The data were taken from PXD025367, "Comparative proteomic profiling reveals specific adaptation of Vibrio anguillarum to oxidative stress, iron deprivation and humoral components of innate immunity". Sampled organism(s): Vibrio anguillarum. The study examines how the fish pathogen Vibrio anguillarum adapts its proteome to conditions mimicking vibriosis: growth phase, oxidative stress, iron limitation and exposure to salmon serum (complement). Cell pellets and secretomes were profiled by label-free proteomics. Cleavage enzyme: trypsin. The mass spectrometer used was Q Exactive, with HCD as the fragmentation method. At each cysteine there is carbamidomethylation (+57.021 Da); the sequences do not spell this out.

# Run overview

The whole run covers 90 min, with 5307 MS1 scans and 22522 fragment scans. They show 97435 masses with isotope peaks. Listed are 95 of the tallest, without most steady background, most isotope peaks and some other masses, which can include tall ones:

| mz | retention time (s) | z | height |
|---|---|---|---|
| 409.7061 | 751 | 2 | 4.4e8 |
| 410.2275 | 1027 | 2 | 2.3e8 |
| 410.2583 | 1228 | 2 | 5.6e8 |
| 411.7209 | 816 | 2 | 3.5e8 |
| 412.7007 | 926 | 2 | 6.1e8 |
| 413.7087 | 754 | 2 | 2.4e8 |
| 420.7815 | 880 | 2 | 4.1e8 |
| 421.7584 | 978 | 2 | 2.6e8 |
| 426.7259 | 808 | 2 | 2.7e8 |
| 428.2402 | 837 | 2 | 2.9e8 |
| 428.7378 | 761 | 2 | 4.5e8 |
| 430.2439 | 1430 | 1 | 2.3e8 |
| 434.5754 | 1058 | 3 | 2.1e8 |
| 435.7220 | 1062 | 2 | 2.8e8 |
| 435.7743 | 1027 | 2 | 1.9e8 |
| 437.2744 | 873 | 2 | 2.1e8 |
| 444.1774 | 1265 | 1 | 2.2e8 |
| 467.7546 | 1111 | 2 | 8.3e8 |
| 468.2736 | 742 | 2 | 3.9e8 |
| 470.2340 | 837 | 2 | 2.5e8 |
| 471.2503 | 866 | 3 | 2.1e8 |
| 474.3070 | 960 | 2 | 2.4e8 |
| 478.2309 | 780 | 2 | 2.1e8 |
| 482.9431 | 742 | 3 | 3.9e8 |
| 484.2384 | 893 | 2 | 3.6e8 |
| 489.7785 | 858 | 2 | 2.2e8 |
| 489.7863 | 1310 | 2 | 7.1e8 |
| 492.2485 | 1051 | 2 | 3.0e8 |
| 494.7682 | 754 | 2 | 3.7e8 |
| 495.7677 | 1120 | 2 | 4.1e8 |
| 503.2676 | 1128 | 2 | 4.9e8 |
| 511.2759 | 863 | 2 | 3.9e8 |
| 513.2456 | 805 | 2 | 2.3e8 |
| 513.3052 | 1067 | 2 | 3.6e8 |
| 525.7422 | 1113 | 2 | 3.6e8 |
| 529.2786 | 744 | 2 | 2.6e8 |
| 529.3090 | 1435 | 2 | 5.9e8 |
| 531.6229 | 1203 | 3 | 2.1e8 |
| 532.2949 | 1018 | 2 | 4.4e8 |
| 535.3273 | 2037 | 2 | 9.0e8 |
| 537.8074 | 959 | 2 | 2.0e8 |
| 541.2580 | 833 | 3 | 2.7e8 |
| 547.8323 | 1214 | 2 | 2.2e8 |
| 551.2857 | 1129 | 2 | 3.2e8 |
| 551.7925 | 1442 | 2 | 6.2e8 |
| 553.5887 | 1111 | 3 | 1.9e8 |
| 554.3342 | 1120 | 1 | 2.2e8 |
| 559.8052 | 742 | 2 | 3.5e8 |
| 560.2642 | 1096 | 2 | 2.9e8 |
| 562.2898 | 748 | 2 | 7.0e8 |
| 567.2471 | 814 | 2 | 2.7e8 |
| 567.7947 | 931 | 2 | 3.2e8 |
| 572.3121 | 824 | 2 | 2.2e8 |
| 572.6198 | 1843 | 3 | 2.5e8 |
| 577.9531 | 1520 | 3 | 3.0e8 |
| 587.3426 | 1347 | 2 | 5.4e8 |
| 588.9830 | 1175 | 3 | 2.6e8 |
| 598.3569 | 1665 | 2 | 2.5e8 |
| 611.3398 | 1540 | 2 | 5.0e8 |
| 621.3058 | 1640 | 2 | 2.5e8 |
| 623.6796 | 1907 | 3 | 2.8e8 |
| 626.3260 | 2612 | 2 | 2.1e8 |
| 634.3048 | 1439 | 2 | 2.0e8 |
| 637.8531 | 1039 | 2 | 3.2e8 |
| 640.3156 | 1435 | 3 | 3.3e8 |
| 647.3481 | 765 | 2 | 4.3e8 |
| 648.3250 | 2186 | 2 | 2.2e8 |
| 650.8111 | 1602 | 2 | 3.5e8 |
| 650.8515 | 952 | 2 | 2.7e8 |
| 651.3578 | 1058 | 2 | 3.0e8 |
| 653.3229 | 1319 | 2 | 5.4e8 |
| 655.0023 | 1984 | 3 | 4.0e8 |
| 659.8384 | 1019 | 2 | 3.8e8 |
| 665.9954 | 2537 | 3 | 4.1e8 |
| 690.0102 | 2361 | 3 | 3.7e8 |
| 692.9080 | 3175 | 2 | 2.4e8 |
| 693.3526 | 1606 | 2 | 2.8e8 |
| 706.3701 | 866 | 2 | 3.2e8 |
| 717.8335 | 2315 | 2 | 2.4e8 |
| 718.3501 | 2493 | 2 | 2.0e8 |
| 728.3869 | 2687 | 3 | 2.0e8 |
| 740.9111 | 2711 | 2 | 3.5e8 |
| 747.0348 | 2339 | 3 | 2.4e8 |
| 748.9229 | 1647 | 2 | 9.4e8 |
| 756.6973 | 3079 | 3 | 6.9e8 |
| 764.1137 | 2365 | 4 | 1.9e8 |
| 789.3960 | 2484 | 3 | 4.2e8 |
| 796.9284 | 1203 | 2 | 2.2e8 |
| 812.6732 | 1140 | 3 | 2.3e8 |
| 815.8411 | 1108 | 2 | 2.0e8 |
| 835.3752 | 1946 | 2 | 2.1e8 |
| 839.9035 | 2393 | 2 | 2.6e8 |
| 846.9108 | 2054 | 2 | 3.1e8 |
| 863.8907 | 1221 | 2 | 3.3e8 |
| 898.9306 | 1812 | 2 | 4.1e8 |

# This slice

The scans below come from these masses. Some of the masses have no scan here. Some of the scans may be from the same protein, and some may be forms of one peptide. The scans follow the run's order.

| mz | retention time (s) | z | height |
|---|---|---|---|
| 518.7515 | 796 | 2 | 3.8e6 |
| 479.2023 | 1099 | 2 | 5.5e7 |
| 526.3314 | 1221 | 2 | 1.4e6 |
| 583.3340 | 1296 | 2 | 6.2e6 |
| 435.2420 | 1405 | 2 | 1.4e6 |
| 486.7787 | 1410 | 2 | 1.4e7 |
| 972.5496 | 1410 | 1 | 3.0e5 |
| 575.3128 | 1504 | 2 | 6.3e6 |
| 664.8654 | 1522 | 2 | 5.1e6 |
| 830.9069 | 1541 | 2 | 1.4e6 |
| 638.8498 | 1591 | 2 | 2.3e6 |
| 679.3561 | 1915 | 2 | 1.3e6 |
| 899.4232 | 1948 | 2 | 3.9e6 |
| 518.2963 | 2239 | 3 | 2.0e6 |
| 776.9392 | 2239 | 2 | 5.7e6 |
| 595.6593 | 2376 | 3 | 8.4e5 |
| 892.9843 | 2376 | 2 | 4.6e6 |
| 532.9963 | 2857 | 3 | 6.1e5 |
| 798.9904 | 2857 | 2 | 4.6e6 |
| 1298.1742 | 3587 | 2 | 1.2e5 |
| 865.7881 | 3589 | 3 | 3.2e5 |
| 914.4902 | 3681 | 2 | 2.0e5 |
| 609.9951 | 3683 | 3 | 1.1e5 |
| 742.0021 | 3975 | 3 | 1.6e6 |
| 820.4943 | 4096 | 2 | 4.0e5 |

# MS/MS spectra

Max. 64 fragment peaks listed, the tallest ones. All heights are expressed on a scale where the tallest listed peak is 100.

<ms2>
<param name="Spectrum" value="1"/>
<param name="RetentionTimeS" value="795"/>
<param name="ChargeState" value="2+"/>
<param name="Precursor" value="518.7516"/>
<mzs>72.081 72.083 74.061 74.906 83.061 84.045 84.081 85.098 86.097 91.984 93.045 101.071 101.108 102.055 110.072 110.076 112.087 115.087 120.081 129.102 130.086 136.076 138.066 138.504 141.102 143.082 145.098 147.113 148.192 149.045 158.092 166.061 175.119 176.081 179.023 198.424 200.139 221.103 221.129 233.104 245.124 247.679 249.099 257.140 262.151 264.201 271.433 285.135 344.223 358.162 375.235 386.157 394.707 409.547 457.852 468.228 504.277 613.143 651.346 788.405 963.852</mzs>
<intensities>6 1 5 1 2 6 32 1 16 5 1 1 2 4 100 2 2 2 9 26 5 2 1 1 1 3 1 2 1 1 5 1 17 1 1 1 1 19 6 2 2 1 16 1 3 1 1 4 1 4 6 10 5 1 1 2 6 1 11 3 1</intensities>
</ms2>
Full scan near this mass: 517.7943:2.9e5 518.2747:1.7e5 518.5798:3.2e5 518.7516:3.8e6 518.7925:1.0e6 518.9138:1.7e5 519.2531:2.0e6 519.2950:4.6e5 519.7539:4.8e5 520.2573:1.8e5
Possible peptides: {"[Gln->pyro-Glu]-QHHFELSR": "confident, 99%"}
Peak assignments:
a1 84.045
immonium L/I 86.097
immonium Q 101.071
immonium E 102.055
immonium H 110.072
immonium R-NH3 112.087
immonium F 120.081
y1-NH3 158.092
y1 175.119
a2 221.103
y2-NH3 245.124
b2 249.099
int. HF-CO 257.140
y2 262.151
int. HF 285.135
a3 358.162
y3 375.235
b3 386.157
y6^2 394.707
y4 504.277
y5 651.346
y6 788.405

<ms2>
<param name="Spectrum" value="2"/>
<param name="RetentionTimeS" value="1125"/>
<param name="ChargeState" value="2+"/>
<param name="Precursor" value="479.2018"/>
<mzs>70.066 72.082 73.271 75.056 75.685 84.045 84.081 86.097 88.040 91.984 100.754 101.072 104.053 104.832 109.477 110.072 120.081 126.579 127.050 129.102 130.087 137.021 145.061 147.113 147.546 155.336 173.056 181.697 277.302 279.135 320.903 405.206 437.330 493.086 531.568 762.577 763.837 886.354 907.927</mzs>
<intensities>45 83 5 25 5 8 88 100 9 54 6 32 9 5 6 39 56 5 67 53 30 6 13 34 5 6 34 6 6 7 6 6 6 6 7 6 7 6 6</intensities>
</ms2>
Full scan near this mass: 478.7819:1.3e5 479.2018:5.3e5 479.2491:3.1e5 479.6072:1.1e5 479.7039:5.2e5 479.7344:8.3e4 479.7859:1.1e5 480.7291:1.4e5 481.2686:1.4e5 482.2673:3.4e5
Possible peptides: unassigned

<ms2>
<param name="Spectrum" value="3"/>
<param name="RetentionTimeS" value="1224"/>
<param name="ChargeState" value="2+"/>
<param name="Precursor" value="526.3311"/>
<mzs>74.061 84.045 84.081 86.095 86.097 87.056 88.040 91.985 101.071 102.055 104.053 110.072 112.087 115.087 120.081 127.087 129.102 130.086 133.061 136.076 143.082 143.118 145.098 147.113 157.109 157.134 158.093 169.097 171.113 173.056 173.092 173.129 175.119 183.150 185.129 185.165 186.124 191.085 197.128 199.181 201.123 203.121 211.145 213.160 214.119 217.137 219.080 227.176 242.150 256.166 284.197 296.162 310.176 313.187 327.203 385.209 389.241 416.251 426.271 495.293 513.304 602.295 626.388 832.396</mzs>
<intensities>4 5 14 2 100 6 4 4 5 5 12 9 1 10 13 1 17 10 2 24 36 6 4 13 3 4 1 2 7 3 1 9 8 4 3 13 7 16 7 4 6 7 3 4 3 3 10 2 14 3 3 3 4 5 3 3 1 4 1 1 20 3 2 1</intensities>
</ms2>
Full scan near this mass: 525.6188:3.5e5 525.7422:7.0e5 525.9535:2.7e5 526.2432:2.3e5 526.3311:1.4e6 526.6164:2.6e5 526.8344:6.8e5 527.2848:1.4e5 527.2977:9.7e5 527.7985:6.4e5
Possible peptides: {"AAVALIPPTAK": "confident, 99%"}
Peak assignments:
immonium T 74.061
immonium K-NH3 84.081
immonium L/I 86.097
a2 115.087
y1-H2O 129.102
y1-NH3 130.086
b2 143.082
int. AV-CO 143.118
int. TA-CO 145.098
y1 147.113
int. AL-CO 157.134
int. AV 171.113
int. TA 173.092
int. IP-CO 183.150
int. AL 185.129
int. LI-CO 199.181
y2-NH3 201.123
int. IP 211.145
int. LI 227.176
b3 242.150
int. VAL 284.197
int. PPT 296.162
b4 313.187
y4 416.251
b5 426.271
y5-H2O 495.293
y5 513.304
y6 626.388

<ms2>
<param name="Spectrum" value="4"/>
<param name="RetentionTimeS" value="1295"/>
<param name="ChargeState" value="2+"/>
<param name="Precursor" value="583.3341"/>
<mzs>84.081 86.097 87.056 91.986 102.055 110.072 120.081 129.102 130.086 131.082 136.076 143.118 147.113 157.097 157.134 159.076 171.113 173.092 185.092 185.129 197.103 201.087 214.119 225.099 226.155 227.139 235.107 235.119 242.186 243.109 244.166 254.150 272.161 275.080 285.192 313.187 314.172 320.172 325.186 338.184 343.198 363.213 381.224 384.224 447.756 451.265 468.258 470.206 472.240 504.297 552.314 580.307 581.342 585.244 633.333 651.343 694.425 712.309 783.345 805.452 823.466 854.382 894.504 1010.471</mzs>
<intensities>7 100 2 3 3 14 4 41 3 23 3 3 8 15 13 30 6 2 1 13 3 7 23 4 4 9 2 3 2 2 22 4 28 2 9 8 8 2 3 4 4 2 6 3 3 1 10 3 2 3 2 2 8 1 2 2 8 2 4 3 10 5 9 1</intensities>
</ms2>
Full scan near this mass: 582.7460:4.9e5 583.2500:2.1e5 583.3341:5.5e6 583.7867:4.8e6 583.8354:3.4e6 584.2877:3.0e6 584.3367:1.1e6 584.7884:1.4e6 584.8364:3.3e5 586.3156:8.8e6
Possible peptides: {"SALAELLSHPK": "confident, 99%"}
Peak assignments:
immonium K-NH3 84.081
immonium L/I 86.097
immonium E 102.055
immonium H 110.072
y1-H2O 129.102
y1-NH3 130.086
a2 131.082
y1 147.113
int. AL-CO 157.134
b2 159.076
int. AE-CO 173.092
int. AL 185.129
int. SH-CO 197.103
int. AE 201.087
int. SH 225.099
y2-H2O 226.155
y2-NH3 227.139
int. HP 235.119
y2 244.166
b3-H2O 254.150
b3 272.161
int. LAE 314.172
int. LSH-H2O 320.172
b4-H2O 325.186
int. LSH 338.184
b4 343.198
y3-H2O 363.213
y3 381.224
y8^2 447.756
int. LLSH 451.265
y4 468.258
b5 472.240
y9^2 504.297
y5 581.342
y6 694.425
y7-H2O 805.452
y7 823.466
y8 894.504

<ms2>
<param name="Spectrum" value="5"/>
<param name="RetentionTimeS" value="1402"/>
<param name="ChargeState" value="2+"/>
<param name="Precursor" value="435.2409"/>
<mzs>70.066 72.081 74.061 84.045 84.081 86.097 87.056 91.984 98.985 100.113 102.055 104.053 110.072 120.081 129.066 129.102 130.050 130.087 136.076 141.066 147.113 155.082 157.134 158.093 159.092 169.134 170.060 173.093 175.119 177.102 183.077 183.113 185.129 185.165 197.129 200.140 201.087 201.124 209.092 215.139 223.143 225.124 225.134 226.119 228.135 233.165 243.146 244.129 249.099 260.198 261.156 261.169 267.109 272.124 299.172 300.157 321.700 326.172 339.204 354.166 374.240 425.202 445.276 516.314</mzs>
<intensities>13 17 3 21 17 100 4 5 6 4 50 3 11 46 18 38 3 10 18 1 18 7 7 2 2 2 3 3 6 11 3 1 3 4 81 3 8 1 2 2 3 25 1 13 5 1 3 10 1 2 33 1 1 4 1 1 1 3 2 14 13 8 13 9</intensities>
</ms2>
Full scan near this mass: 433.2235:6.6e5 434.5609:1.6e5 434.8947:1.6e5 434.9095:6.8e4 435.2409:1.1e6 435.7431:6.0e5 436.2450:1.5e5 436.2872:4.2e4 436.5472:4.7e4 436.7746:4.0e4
Possible peptides: {"[Gln->pyro-Glu]-QIEAALNK": "confident, 99%"}
Peak assignments:
a1 84.045
immonium K-NH3 84.081
immonium L/I 86.097
immonium N 87.056
immonium E 102.055
y1-H2O 129.102
y1-NH3 130.087
y1 147.113
int. AL-CO 157.134
int. EA-CO 173.093
int. EA-H2O 183.077
int. AL 185.129
a2 197.129
int. LN-CO 200.140
int. EA 201.087
y4^2 223.143
b2 225.124
int. LN 228.135
y2-H2O 243.146
y2-NH3 244.129
y2 261.156
int. EAA 272.124
int. ALN 299.172
a3 326.172
b3 354.166
y3 374.240
b4 425.202
y4 445.276
y5 516.314

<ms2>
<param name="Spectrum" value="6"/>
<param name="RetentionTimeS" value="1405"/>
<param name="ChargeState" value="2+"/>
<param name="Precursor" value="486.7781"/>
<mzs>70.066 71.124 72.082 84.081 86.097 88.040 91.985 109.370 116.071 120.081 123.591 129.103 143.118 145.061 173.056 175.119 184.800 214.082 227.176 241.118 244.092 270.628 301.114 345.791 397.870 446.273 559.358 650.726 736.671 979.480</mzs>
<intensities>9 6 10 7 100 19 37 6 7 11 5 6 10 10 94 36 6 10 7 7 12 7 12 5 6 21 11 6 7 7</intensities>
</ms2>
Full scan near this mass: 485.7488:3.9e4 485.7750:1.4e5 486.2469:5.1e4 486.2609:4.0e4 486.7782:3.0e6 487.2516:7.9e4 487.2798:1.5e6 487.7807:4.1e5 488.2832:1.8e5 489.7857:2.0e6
Possible peptides: {"DGAGLLATVR": "confident, 99%"}
Peak assignments:
immonium V 72.082
immonium L/I 86.097
a1 88.040
a2 145.061
b2 173.056
y1 175.119
int. LL 227.176
b3 244.092
b4 301.114
y4 446.273
y5 559.358

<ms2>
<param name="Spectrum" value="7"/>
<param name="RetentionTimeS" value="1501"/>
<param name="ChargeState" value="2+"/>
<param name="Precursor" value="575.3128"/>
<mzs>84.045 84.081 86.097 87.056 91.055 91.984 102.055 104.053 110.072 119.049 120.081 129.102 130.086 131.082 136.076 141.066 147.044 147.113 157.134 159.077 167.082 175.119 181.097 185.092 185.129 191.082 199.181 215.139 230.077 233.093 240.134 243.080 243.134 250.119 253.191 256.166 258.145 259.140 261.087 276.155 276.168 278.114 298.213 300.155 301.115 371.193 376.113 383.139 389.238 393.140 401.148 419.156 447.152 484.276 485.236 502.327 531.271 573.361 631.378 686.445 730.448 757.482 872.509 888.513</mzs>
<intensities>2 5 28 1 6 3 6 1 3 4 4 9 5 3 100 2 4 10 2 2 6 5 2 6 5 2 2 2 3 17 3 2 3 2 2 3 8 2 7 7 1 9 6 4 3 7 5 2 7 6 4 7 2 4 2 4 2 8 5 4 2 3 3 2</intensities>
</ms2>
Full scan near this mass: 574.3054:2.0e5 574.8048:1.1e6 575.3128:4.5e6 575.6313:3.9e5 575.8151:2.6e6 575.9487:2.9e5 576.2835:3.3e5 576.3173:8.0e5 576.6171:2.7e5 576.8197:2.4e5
Possible peptides: {"YNDAIALIEK": "confident, 99%"}
Peak assignments:
immonium E-H2O 84.045
immonium K-NH3 84.081
immonium L/I 86.097
immonium N 87.056
immonium E 102.055
y1-H2O 129.102
y1-NH3 130.086
immonium Y 136.076
y1 147.113
int. AI-CO 157.134
int. AI 185.129
int. IE-CO 215.139
int. ND 230.077
int. IE 243.134
a2 250.119
int. AIA 256.166
y2-H2O 258.145
b2-NH3 261.087
y2 276.155
b2 278.114
int. IAL 298.213
int. DAI 300.155
int. NDA 301.115
int. DAIA 371.193
b3-NH3 376.113
y3 389.238
b3 393.140
b4-NH3 447.152
y4 502.327
y5 573.361
y6 686.445
y7 757.482
y8 872.509

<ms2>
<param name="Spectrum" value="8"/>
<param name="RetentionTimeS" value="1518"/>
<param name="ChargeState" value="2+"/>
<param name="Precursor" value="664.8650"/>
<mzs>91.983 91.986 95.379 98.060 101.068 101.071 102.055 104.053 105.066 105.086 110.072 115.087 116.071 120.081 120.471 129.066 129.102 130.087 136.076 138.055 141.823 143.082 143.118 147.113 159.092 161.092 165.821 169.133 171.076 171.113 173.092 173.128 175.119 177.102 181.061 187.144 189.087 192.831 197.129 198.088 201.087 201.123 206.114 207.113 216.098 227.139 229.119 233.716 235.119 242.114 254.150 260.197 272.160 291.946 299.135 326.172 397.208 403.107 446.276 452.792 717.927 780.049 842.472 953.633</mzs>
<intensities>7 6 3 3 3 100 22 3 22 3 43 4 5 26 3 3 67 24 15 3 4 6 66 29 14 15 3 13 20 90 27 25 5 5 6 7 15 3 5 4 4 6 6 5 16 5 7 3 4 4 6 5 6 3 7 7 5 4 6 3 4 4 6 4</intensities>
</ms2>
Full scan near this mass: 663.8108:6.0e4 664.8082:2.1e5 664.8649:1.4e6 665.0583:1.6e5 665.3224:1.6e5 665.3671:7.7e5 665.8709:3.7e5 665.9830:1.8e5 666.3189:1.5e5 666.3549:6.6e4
Possible peptides: {"VATSQPVEAWLK": "likely, 65%", "something else": "unlikely, 35%"}
Peak assignments:
immonium Q 101.071
immonium E 102.055
y1-H2O 129.102
y1-NH3 130.087
a2 143.118
y1 147.113
immonium W 159.092
b2 171.113
b3-H2O 254.150
y2 260.197
b3 272.160
int. PVE 326.172
int. PVEA 397.208
y3 446.276
y7 842.472

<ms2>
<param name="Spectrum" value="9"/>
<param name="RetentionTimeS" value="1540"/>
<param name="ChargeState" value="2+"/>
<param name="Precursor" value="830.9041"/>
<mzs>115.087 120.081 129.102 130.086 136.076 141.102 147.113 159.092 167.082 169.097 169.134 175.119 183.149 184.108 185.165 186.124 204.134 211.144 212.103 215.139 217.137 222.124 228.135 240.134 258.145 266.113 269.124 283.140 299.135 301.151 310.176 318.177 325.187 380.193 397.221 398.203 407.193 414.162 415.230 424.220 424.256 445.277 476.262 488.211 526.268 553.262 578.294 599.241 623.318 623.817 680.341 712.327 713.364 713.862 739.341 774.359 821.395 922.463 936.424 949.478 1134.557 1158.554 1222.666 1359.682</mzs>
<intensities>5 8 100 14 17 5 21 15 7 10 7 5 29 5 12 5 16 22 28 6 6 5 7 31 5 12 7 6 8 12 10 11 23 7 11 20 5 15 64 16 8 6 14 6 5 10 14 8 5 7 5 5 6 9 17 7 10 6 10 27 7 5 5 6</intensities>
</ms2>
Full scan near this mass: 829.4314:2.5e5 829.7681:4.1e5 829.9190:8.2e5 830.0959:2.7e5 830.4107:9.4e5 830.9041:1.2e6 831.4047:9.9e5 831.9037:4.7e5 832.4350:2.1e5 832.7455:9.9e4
Possible peptides: {"LPNSDGQPIWENYK": "confident, 99%"}
Peak assignments:
y1-H2O 129.102
y1-NH3 130.086
immonium Y 136.076
y1 147.113
immonium W 159.092
a2 183.149
b2 211.144
int. GQP 283.140
int. PNS 299.135
y2 310.176
b3 325.187
int. PIW 397.221
y3-NH3 407.193
int. PNSD 414.162
y3 424.220
int. PIWE 526.268
y4 553.262
int. PNSDGQ 599.241
b7 712.327
y5 739.341
y13^2 774.359
b9 922.463
y7 949.478
y9 1134.557

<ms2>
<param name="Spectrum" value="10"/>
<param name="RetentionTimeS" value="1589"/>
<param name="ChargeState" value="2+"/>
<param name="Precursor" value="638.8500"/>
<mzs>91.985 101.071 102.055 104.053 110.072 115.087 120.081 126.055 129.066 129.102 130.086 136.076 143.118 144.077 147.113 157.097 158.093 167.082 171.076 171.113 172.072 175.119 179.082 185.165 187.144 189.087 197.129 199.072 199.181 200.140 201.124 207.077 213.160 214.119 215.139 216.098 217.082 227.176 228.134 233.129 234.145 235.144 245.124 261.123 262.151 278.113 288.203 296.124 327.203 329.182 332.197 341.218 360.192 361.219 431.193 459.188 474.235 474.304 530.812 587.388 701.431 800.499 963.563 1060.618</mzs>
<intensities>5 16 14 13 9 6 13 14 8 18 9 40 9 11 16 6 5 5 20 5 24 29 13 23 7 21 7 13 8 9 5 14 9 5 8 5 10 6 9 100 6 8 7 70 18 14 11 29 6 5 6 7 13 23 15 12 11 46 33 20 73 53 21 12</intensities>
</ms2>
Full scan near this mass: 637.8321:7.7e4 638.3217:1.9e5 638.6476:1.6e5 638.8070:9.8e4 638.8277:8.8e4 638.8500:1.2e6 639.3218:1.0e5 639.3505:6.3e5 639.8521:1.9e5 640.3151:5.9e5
Possible peptides: {"ESPYVNIIVSR": "confident, 99%"}
Peak assignments:
a1 102.055
immonium Y 136.076
y1-NH3 158.093
y1 175.119
int. IV-CO 185.165
a2 189.087
b2-H2O 199.072
int. II-CO 199.181
int. NI-CO 200.140
int. IV 213.160
int. VN 214.119
b2 217.082
int. II 227.176
int. NI 228.134
int. PY-CO 233.129
y2-NH3 245.124
int. PY 261.123
y2 262.151
b3-H2O 296.124
int. VNI 327.203
int. NII 341.218
int. PYV 360.192
y3 361.219
b4-H2O 459.188
int. PYVN 474.235
y4 474.304
y9^2 530.812
y5 587.388
y6 701.431
y7 800.499
y8 963.563
y9 1060.618

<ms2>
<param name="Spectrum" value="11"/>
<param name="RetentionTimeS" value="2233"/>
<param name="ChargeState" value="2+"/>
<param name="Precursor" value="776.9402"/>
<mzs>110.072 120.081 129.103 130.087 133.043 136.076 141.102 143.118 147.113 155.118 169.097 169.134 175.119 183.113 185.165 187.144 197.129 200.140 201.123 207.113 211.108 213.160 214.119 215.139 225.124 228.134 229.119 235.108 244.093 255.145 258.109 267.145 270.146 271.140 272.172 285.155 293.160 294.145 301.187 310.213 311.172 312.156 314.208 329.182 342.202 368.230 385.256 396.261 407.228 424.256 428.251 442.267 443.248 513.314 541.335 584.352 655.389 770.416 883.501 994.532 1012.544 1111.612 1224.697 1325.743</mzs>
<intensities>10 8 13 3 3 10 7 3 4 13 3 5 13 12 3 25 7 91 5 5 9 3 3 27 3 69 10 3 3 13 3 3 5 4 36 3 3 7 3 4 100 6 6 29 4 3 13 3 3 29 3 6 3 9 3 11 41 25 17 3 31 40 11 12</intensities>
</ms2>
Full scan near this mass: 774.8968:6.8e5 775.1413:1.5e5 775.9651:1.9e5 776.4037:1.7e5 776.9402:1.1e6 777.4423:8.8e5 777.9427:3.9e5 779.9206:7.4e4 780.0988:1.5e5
Possible peptides: {"NITIVELDAAQLPR": "confident, 99%"}
Peak assignments:
y1 175.119
int. IV-CO 185.165
int. IT-CO 187.144
int. IT-H2O 197.129
a2 200.140
int. VE-CO 201.123
b2-NH3 211.108
int. IV 213.160
int. IT 215.139
b2 228.134
int. VE 229.119
y2-NH3 255.145
int. DAA 258.109
int. AAQ 271.140
y2 272.172
a3 301.187
b3-H2O 311.172
b3-NH3 312.156
int. TIV 314.208
b3 329.182
int. IVE 342.202
y3-NH3 368.230
y3 385.256
b4-H2O 424.256
b4 442.267
int. TIVE 443.248
y4 513.314
b5 541.335
y5 584.352
y6 655.389
y7 770.416
y8 883.501
y9-H2O 994.532
y9 1012.544
y10 1111.612
y11 1224.697
y12 1325.743

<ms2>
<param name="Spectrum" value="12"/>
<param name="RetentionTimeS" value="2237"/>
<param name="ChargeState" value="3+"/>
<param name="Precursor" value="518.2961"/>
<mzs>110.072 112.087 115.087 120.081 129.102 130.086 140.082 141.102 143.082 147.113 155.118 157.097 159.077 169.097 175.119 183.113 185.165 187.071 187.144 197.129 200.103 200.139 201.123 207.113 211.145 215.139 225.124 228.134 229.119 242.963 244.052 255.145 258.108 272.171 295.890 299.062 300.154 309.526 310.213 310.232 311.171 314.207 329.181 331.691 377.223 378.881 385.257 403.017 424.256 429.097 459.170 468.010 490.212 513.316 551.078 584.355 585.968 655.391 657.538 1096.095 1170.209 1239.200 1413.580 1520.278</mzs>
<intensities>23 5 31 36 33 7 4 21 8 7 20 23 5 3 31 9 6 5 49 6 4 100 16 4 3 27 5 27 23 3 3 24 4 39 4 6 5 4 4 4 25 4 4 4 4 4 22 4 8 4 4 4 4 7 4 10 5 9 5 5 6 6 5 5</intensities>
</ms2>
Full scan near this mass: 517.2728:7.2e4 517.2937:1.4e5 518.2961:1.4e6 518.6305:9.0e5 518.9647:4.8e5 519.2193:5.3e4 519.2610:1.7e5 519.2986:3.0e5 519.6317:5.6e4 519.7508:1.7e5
The same neutral mass as scan 11, at another charge and at about the same time. Shared peaks include scan 11's b2, b3, y1, y2, y3, y4, y5 and y6.
Possible peptides: {"NITIVELDAAQLPR": "confident, 99%"}
Peak assignments:
immonium R-NH3 112.087
y1 175.119
a2 200.139
b2 228.134
y2-NH3 255.145
int. DAA 258.108
y2 272.171
int. LDA 300.154
b3-H2O 311.171
int. TIV 314.207
b3 329.181
y3 385.257
b4-H2O 424.256
y4 513.316
y5 584.355
y6 655.391

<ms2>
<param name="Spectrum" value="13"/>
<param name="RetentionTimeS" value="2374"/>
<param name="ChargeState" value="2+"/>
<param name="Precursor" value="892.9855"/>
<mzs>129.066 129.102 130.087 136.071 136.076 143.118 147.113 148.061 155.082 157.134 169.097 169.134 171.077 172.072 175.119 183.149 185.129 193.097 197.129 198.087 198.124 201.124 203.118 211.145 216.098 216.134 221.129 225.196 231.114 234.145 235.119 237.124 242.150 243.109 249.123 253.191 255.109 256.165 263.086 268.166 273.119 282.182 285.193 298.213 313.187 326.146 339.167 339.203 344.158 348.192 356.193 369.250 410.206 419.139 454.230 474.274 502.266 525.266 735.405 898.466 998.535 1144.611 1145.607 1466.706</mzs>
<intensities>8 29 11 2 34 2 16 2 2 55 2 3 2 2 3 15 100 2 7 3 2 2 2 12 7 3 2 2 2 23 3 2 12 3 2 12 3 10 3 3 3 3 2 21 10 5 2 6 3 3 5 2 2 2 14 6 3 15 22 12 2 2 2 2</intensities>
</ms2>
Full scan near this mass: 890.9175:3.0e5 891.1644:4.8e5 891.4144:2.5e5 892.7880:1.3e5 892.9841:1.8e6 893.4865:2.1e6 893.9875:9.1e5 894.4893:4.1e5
Possible peptides: {"LAIAGNTFVYPIAGYSK": "confident, 99%"}
Peak assignments:
int. AG 129.066
y1-H2O 129.102
y1-NH3 130.087
immonium Y 136.076
y1 147.113
a2 157.134
int. GN 172.072
int. PI-CO 183.149
b2 185.129
int. NT-H2O 198.087
int. PI 211.145
int. NT 216.098
y2-H2O 216.134
int. TF-CO 221.129
int. TF-H2O 231.114
y2 234.145
int. IAG 242.150
int. AGN 243.109
int. TF 249.123
int. GNT-H2O 255.109
int. AIA 256.165
int. GNT 273.119
int. PIA 282.182
b3 298.213
int. AIAG 313.187
int. PIAG 339.203
int. AGNT 344.158
int. TFV 348.192
int. IAGN 356.193
b4 369.250
int. FVY 410.206
y4 454.230
int. PIAGY 502.266
y5 525.266
y7 735.405
y8 898.466
y10 1144.611
y10 M+1 1145.607

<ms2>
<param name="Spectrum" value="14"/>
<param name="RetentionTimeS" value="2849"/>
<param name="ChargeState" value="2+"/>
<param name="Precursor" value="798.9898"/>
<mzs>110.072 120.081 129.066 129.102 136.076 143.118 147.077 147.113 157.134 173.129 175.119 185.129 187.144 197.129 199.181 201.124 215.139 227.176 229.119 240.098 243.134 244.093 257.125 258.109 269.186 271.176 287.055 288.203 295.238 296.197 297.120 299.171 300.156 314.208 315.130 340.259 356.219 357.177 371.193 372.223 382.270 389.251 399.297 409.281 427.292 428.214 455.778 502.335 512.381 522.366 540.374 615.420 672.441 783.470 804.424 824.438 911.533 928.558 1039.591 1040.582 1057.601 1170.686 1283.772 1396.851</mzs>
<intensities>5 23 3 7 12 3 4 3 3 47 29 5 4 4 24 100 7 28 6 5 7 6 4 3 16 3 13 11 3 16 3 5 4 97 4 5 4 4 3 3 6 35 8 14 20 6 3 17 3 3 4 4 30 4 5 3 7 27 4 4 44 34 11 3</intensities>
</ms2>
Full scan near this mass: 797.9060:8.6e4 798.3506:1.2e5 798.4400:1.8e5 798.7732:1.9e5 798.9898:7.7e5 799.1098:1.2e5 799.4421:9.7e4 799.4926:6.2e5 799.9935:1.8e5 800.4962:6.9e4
Possible peptides: {"SLLLLEQQGLITLR": "confident, 99%"}
Peak assignments:
a2 173.129
y1 175.119
int. IT-CO 187.144
int. IT-H2O 197.129
int. LL-CO 199.181
b2 201.124
int. IT 215.139
int. LL 227.176
int. EQ-H2O 240.098
int. LE 243.134
int. QQ 257.125
int. EQ 258.109
y2-NH3 271.176
y2 288.203
b3-H2O 296.197
int. QGL 299.171
b3 314.208
int. LLL 340.259
int. LLE 356.219
int. LEQ 371.193
y3-NH3 372.223
y3 389.251
a4 399.297
b4-H2O 409.281
b4 427.292
y8-H2O^2 455.778
y4 502.335
a5 512.381
b5-H2O 522.366
b5 540.374
y5 615.420
y6 672.441
y7-NH3 783.470
y8-NH3 911.533
y8 928.558
y9-H2O 1039.591
y9-NH3 1040.582
y9 1057.601
y10 1170.686
y11 1283.772
y12 1396.851

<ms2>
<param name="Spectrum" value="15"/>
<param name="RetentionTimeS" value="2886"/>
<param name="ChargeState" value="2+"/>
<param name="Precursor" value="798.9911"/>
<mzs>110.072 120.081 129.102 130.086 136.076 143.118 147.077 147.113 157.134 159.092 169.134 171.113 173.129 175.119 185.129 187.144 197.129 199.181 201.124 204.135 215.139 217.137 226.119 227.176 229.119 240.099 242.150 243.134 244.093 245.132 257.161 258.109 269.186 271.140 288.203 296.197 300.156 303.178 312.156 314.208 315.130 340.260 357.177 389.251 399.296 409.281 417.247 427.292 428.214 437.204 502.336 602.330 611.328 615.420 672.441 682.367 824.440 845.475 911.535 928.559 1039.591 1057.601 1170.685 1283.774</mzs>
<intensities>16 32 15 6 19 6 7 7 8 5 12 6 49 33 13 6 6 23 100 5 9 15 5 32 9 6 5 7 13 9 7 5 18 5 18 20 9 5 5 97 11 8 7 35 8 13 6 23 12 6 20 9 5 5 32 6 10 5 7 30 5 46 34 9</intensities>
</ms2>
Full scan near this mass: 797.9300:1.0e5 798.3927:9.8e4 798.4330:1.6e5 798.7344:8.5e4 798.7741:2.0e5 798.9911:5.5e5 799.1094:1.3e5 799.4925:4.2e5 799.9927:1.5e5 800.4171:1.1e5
Same precursor as scan 14. Shared peaks include that scan's y3, y4, y5, y6, y8, y9, y10 and y11.
Possible peptides: {"SLLLLEQQGLITLR": "confident, 99%"}
Peak assignments:
int. GL-CO 143.118
int. GL 171.113
a2 173.129
y1 175.119
int. IT-CO 187.144
int. IT-H2O 197.129
int. LL-CO 199.181
b2 201.124
int. IT 215.139
int. LL 227.176
int. EQ-H2O 240.099
int. LE 243.134
int. EQ 258.109
y2 288.203
b3-H2O 296.197
b3 314.208
int. LLL 340.260
y3 389.251
a4 399.296
b4-H2O 409.281
b4 427.292
y4 502.336
y5 615.420
y6 672.441
y8-NH3 911.535
y8 928.559
y9-H2O 1039.591
y9 1057.601
y10 1170.685
y11 1283.774

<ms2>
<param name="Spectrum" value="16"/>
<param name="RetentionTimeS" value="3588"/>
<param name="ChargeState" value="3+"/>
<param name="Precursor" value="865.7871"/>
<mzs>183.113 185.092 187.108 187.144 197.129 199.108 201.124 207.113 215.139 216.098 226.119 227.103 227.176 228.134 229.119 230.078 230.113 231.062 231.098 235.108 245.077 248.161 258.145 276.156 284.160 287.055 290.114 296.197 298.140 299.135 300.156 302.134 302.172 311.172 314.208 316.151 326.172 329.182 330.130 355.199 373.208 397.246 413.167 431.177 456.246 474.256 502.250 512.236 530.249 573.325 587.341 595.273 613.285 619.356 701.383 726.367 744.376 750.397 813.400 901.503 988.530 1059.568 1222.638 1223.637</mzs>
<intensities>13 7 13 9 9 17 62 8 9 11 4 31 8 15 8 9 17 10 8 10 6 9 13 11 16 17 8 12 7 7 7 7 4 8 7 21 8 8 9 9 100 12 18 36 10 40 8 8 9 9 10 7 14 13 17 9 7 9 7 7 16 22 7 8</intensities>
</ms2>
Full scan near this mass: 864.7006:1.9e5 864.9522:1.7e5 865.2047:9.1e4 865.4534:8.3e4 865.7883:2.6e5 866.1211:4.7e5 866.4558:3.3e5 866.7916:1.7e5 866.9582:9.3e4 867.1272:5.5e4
Possible peptides: {"SLDDVTLSIINTTYASSINLTPEK": "confident, 99%"}
Peak assignments:
b2-H2O 183.113
y3^2 187.108
int. TL-CO 187.144
int. TL-H2O 197.129
int. TP 199.108
b2 201.124
int. YA-CO 207.113
int. TL 215.139
int. NT 216.098
int. PE 227.103
int. II 227.176
int. IN 228.134
y4-NH3^2 229.119
int. DD 231.062
int. YA 235.108
y2-H2O 258.145
y2 276.156
int. TLS-H2O 284.160
int. VTL-H2O 296.197
b3-H2O 298.140
int. TLS 302.172
int. INT-H2O 311.172
int. VTL 314.208
b3 316.151
int. INT 329.182
int. DDV 330.130
y3-H2O 355.199
y3 373.208
b4-H2O 413.167
b4 431.177
y4-H2O 456.246
y4 474.256
a5 502.250
b5-H2O 512.236
b5 530.249
y5 587.341
b6-H2O 613.285
y6 701.383
b7-H2O 726.367
b7 744.376
b8-H2O 813.400
y8 901.503
y9 988.530
y10 1059.568
y11 1222.638
y11 M+1 1223.637

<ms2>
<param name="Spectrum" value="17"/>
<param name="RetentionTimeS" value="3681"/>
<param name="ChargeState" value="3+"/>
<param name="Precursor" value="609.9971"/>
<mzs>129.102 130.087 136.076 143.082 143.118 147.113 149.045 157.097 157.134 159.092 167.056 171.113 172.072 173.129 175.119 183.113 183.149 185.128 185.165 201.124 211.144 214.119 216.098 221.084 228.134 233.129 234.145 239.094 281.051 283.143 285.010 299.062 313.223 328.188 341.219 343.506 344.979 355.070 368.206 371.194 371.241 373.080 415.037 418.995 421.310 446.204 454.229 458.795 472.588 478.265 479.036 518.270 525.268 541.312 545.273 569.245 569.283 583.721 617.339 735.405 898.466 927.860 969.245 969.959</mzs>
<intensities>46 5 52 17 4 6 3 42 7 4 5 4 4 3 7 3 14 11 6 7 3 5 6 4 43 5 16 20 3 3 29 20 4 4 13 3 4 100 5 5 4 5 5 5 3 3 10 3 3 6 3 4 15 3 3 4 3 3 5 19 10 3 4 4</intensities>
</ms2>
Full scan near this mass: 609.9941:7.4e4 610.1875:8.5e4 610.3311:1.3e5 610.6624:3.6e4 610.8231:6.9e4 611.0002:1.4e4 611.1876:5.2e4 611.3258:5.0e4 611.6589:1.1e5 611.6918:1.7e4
Against scan 13, this peptide measures about 43.01 Da heavier. The peaks in common include that scan's y1, y2, y4, y5, y7 and y8. Moved by the same mass: scan 13's b2 to 228.134, b3 to 341.219.
Possible peptides: {"[Carbamyl]-LAIAGNTFVYPIAGYSK": "probable, 90%"}
Peak assignments:
a1 129.102
y1-NH3 130.087
immonium Y 136.076
y1 147.113
b1 157.097
int. AI-CO 157.134
int. GN 172.072
int. PI-CO 183.149
int. AI 185.128
int. PI 211.144
int. NT 216.098
b2 228.134
y2 234.145
a3 313.223
b3 341.219
y7^2 368.206
y4 454.229
y5 525.268
y7 735.405
y8 898.466

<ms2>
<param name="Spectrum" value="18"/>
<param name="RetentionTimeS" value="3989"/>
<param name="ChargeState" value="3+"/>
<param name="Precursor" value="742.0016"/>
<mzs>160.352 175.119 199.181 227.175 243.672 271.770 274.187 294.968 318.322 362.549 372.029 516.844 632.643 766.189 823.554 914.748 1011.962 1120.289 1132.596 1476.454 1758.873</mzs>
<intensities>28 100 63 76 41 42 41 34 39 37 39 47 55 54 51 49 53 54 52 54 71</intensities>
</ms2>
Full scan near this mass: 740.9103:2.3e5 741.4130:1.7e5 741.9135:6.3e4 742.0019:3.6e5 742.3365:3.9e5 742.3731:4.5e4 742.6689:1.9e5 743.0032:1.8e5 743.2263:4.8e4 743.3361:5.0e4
Possible peptides: unknown

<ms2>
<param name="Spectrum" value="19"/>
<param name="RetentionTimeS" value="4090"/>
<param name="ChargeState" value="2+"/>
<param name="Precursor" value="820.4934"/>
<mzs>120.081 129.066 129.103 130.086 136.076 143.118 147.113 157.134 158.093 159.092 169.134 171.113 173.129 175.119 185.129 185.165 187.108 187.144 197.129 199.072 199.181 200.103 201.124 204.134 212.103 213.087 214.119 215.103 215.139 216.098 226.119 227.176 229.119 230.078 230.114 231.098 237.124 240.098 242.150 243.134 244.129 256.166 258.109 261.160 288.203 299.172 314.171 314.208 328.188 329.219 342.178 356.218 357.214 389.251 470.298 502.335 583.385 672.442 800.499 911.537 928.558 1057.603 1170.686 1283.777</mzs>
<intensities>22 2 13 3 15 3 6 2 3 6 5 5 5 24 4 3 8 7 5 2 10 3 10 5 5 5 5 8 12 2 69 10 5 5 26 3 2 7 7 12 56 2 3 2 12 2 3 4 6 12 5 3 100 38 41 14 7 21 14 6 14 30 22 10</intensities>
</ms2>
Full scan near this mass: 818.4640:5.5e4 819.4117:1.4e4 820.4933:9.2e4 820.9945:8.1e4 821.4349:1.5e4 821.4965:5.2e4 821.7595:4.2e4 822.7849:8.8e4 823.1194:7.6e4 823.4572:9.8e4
Relative to scan 15, the neutral mass is about 43.00 Da heavier. Shared peaks include that scan's y2, y3, y4, y6, y8, y9, y10 and y11. Moved by the same mass: that scan's b2 to 244.129, b3 to 357.214, b4 to 470.298.
Possible peptides: {"[Carbamyl]-SLLLLEQQGLITLR": "probable, 90%"}
Peak assignments:
int. GL-CO 143.118
y1-NH3 158.093
int. GL 171.113
y1 175.119
int. IT-CO 187.144
int. IT-H2O 197.129
int. LL-CO 199.181
int. IT 215.139
b2-H2O 226.119
int. LL 227.176
int. EQ-CO 230.114
int. EQ-H2O 240.098
int. LE 243.134
b2 244.129
int. EQ 258.109
y2 288.203
int. QGL 299.172
a3 329.219
int. LLE 356.218
b3 357.214
y3 389.251
b4 470.298
y4 502.335
b5 583.385
y6 672.442
y7 800.499
y8-NH3 911.537
y8 928.558
y9 1057.603
y10 1170.686
y11 1283.777

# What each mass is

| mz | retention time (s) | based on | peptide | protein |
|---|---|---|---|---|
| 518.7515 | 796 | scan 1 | [Gln->pyro-Glu]-QHHFELSR | Uncharacterized protein (A0ABD4QV22) |
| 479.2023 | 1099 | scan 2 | unknown | - |
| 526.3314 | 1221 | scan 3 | AAVALIPPTAK | SPOR domain-containing protein (A0AAW4BEP2) |
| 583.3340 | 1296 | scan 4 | SALAELLSHPK | Uncharacterized protein (A0ABD4QV22) |
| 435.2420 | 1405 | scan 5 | [Gln->pyro-Glu]-QIEAALNK | Uncharacterized protein (A0ABD4QV22) |
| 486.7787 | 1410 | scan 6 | DGAGLLATVR | Lipoprotein (A0ABD4QSH0) |
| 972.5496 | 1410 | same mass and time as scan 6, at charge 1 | DGAGLLATVR | Lipoprotein (A0ABD4QSH0) |
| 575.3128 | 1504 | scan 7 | YNDAIALIEK | Uncharacterized protein (A0ABD4QV22) |
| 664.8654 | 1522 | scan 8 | VATSQPVEAWLK (uncertain) | Uncharacterized protein (A0ABD4QV22), if the peptide is right |
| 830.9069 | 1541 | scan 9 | LPNSDGQPIWENYK | SPOR domain-containing protein (A0AAW4BEP2) |
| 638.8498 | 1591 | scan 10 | ESPYVNIIVSR | Lipoprotein (A0ABD4QSH0) |
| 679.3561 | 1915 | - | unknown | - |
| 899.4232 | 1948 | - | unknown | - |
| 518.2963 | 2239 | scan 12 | NITIVELDAAQLPR | Lipoprotein (A0ABD4QSH0) |
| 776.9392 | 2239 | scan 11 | NITIVELDAAQLPR | Lipoprotein (A0ABD4QSH0) |
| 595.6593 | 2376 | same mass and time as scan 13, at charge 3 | LAIAGNTFVYPIAGYSK | Lipoprotein (A0ABD4QSH0) |
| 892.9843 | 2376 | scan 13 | LAIAGNTFVYPIAGYSK | Lipoprotein (A0ABD4QSH0) |
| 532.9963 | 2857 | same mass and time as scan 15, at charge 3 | SLLLLEQQGLITLR | Lipoprotein (A0ABD4QSH0) |
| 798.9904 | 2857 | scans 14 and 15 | SLLLLEQQGLITLR | Lipoprotein (A0ABD4QSH0) |
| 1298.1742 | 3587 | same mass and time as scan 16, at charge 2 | SLDDVTLSIINTTYASSINLTPEK | Lipoprotein (A0ABD4QSH0) |
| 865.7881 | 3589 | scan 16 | SLDDVTLSIINTTYASSINLTPEK | Lipoprotein (A0ABD4QSH0) |
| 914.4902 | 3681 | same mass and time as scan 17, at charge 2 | [Carbamyl]-LAIAGNTFVYPIAGYSK | Lipoprotein (A0ABD4QSH0) |
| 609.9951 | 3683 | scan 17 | [Carbamyl]-LAIAGNTFVYPIAGYSK | Lipoprotein (A0ABD4QSH0) |
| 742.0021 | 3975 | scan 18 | unknown | - |
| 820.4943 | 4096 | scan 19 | [Carbamyl]-SLLLLEQQGLITLR | Lipoprotein (A0ABD4QSH0) |

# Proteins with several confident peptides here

- Scans 1, 4, 5 and 7: 4 peptides of Uncharacterized protein (PL14_10190, A0ABD4QV22). These scans cover residues 66-73 and 138-166 of its 170 residues. Scan 8 may belong here too.
- Scans 3 and 9: 2 peptides of SPOR domain-containing protein (ERJ77_16645, A0AAW4BEP2). These scans cover residues 83-93 and 123-136 of its 193 residues.
- Scans 6, 10, 11, 12, 13, 14, 15, 16, 17 and 19: 6 peptides of Lipoprotein (PL14_05140, A0ABD4QSH0). These scans cover residues 103-119, 145-168, 176-213 and 222-232 of its 269 residues.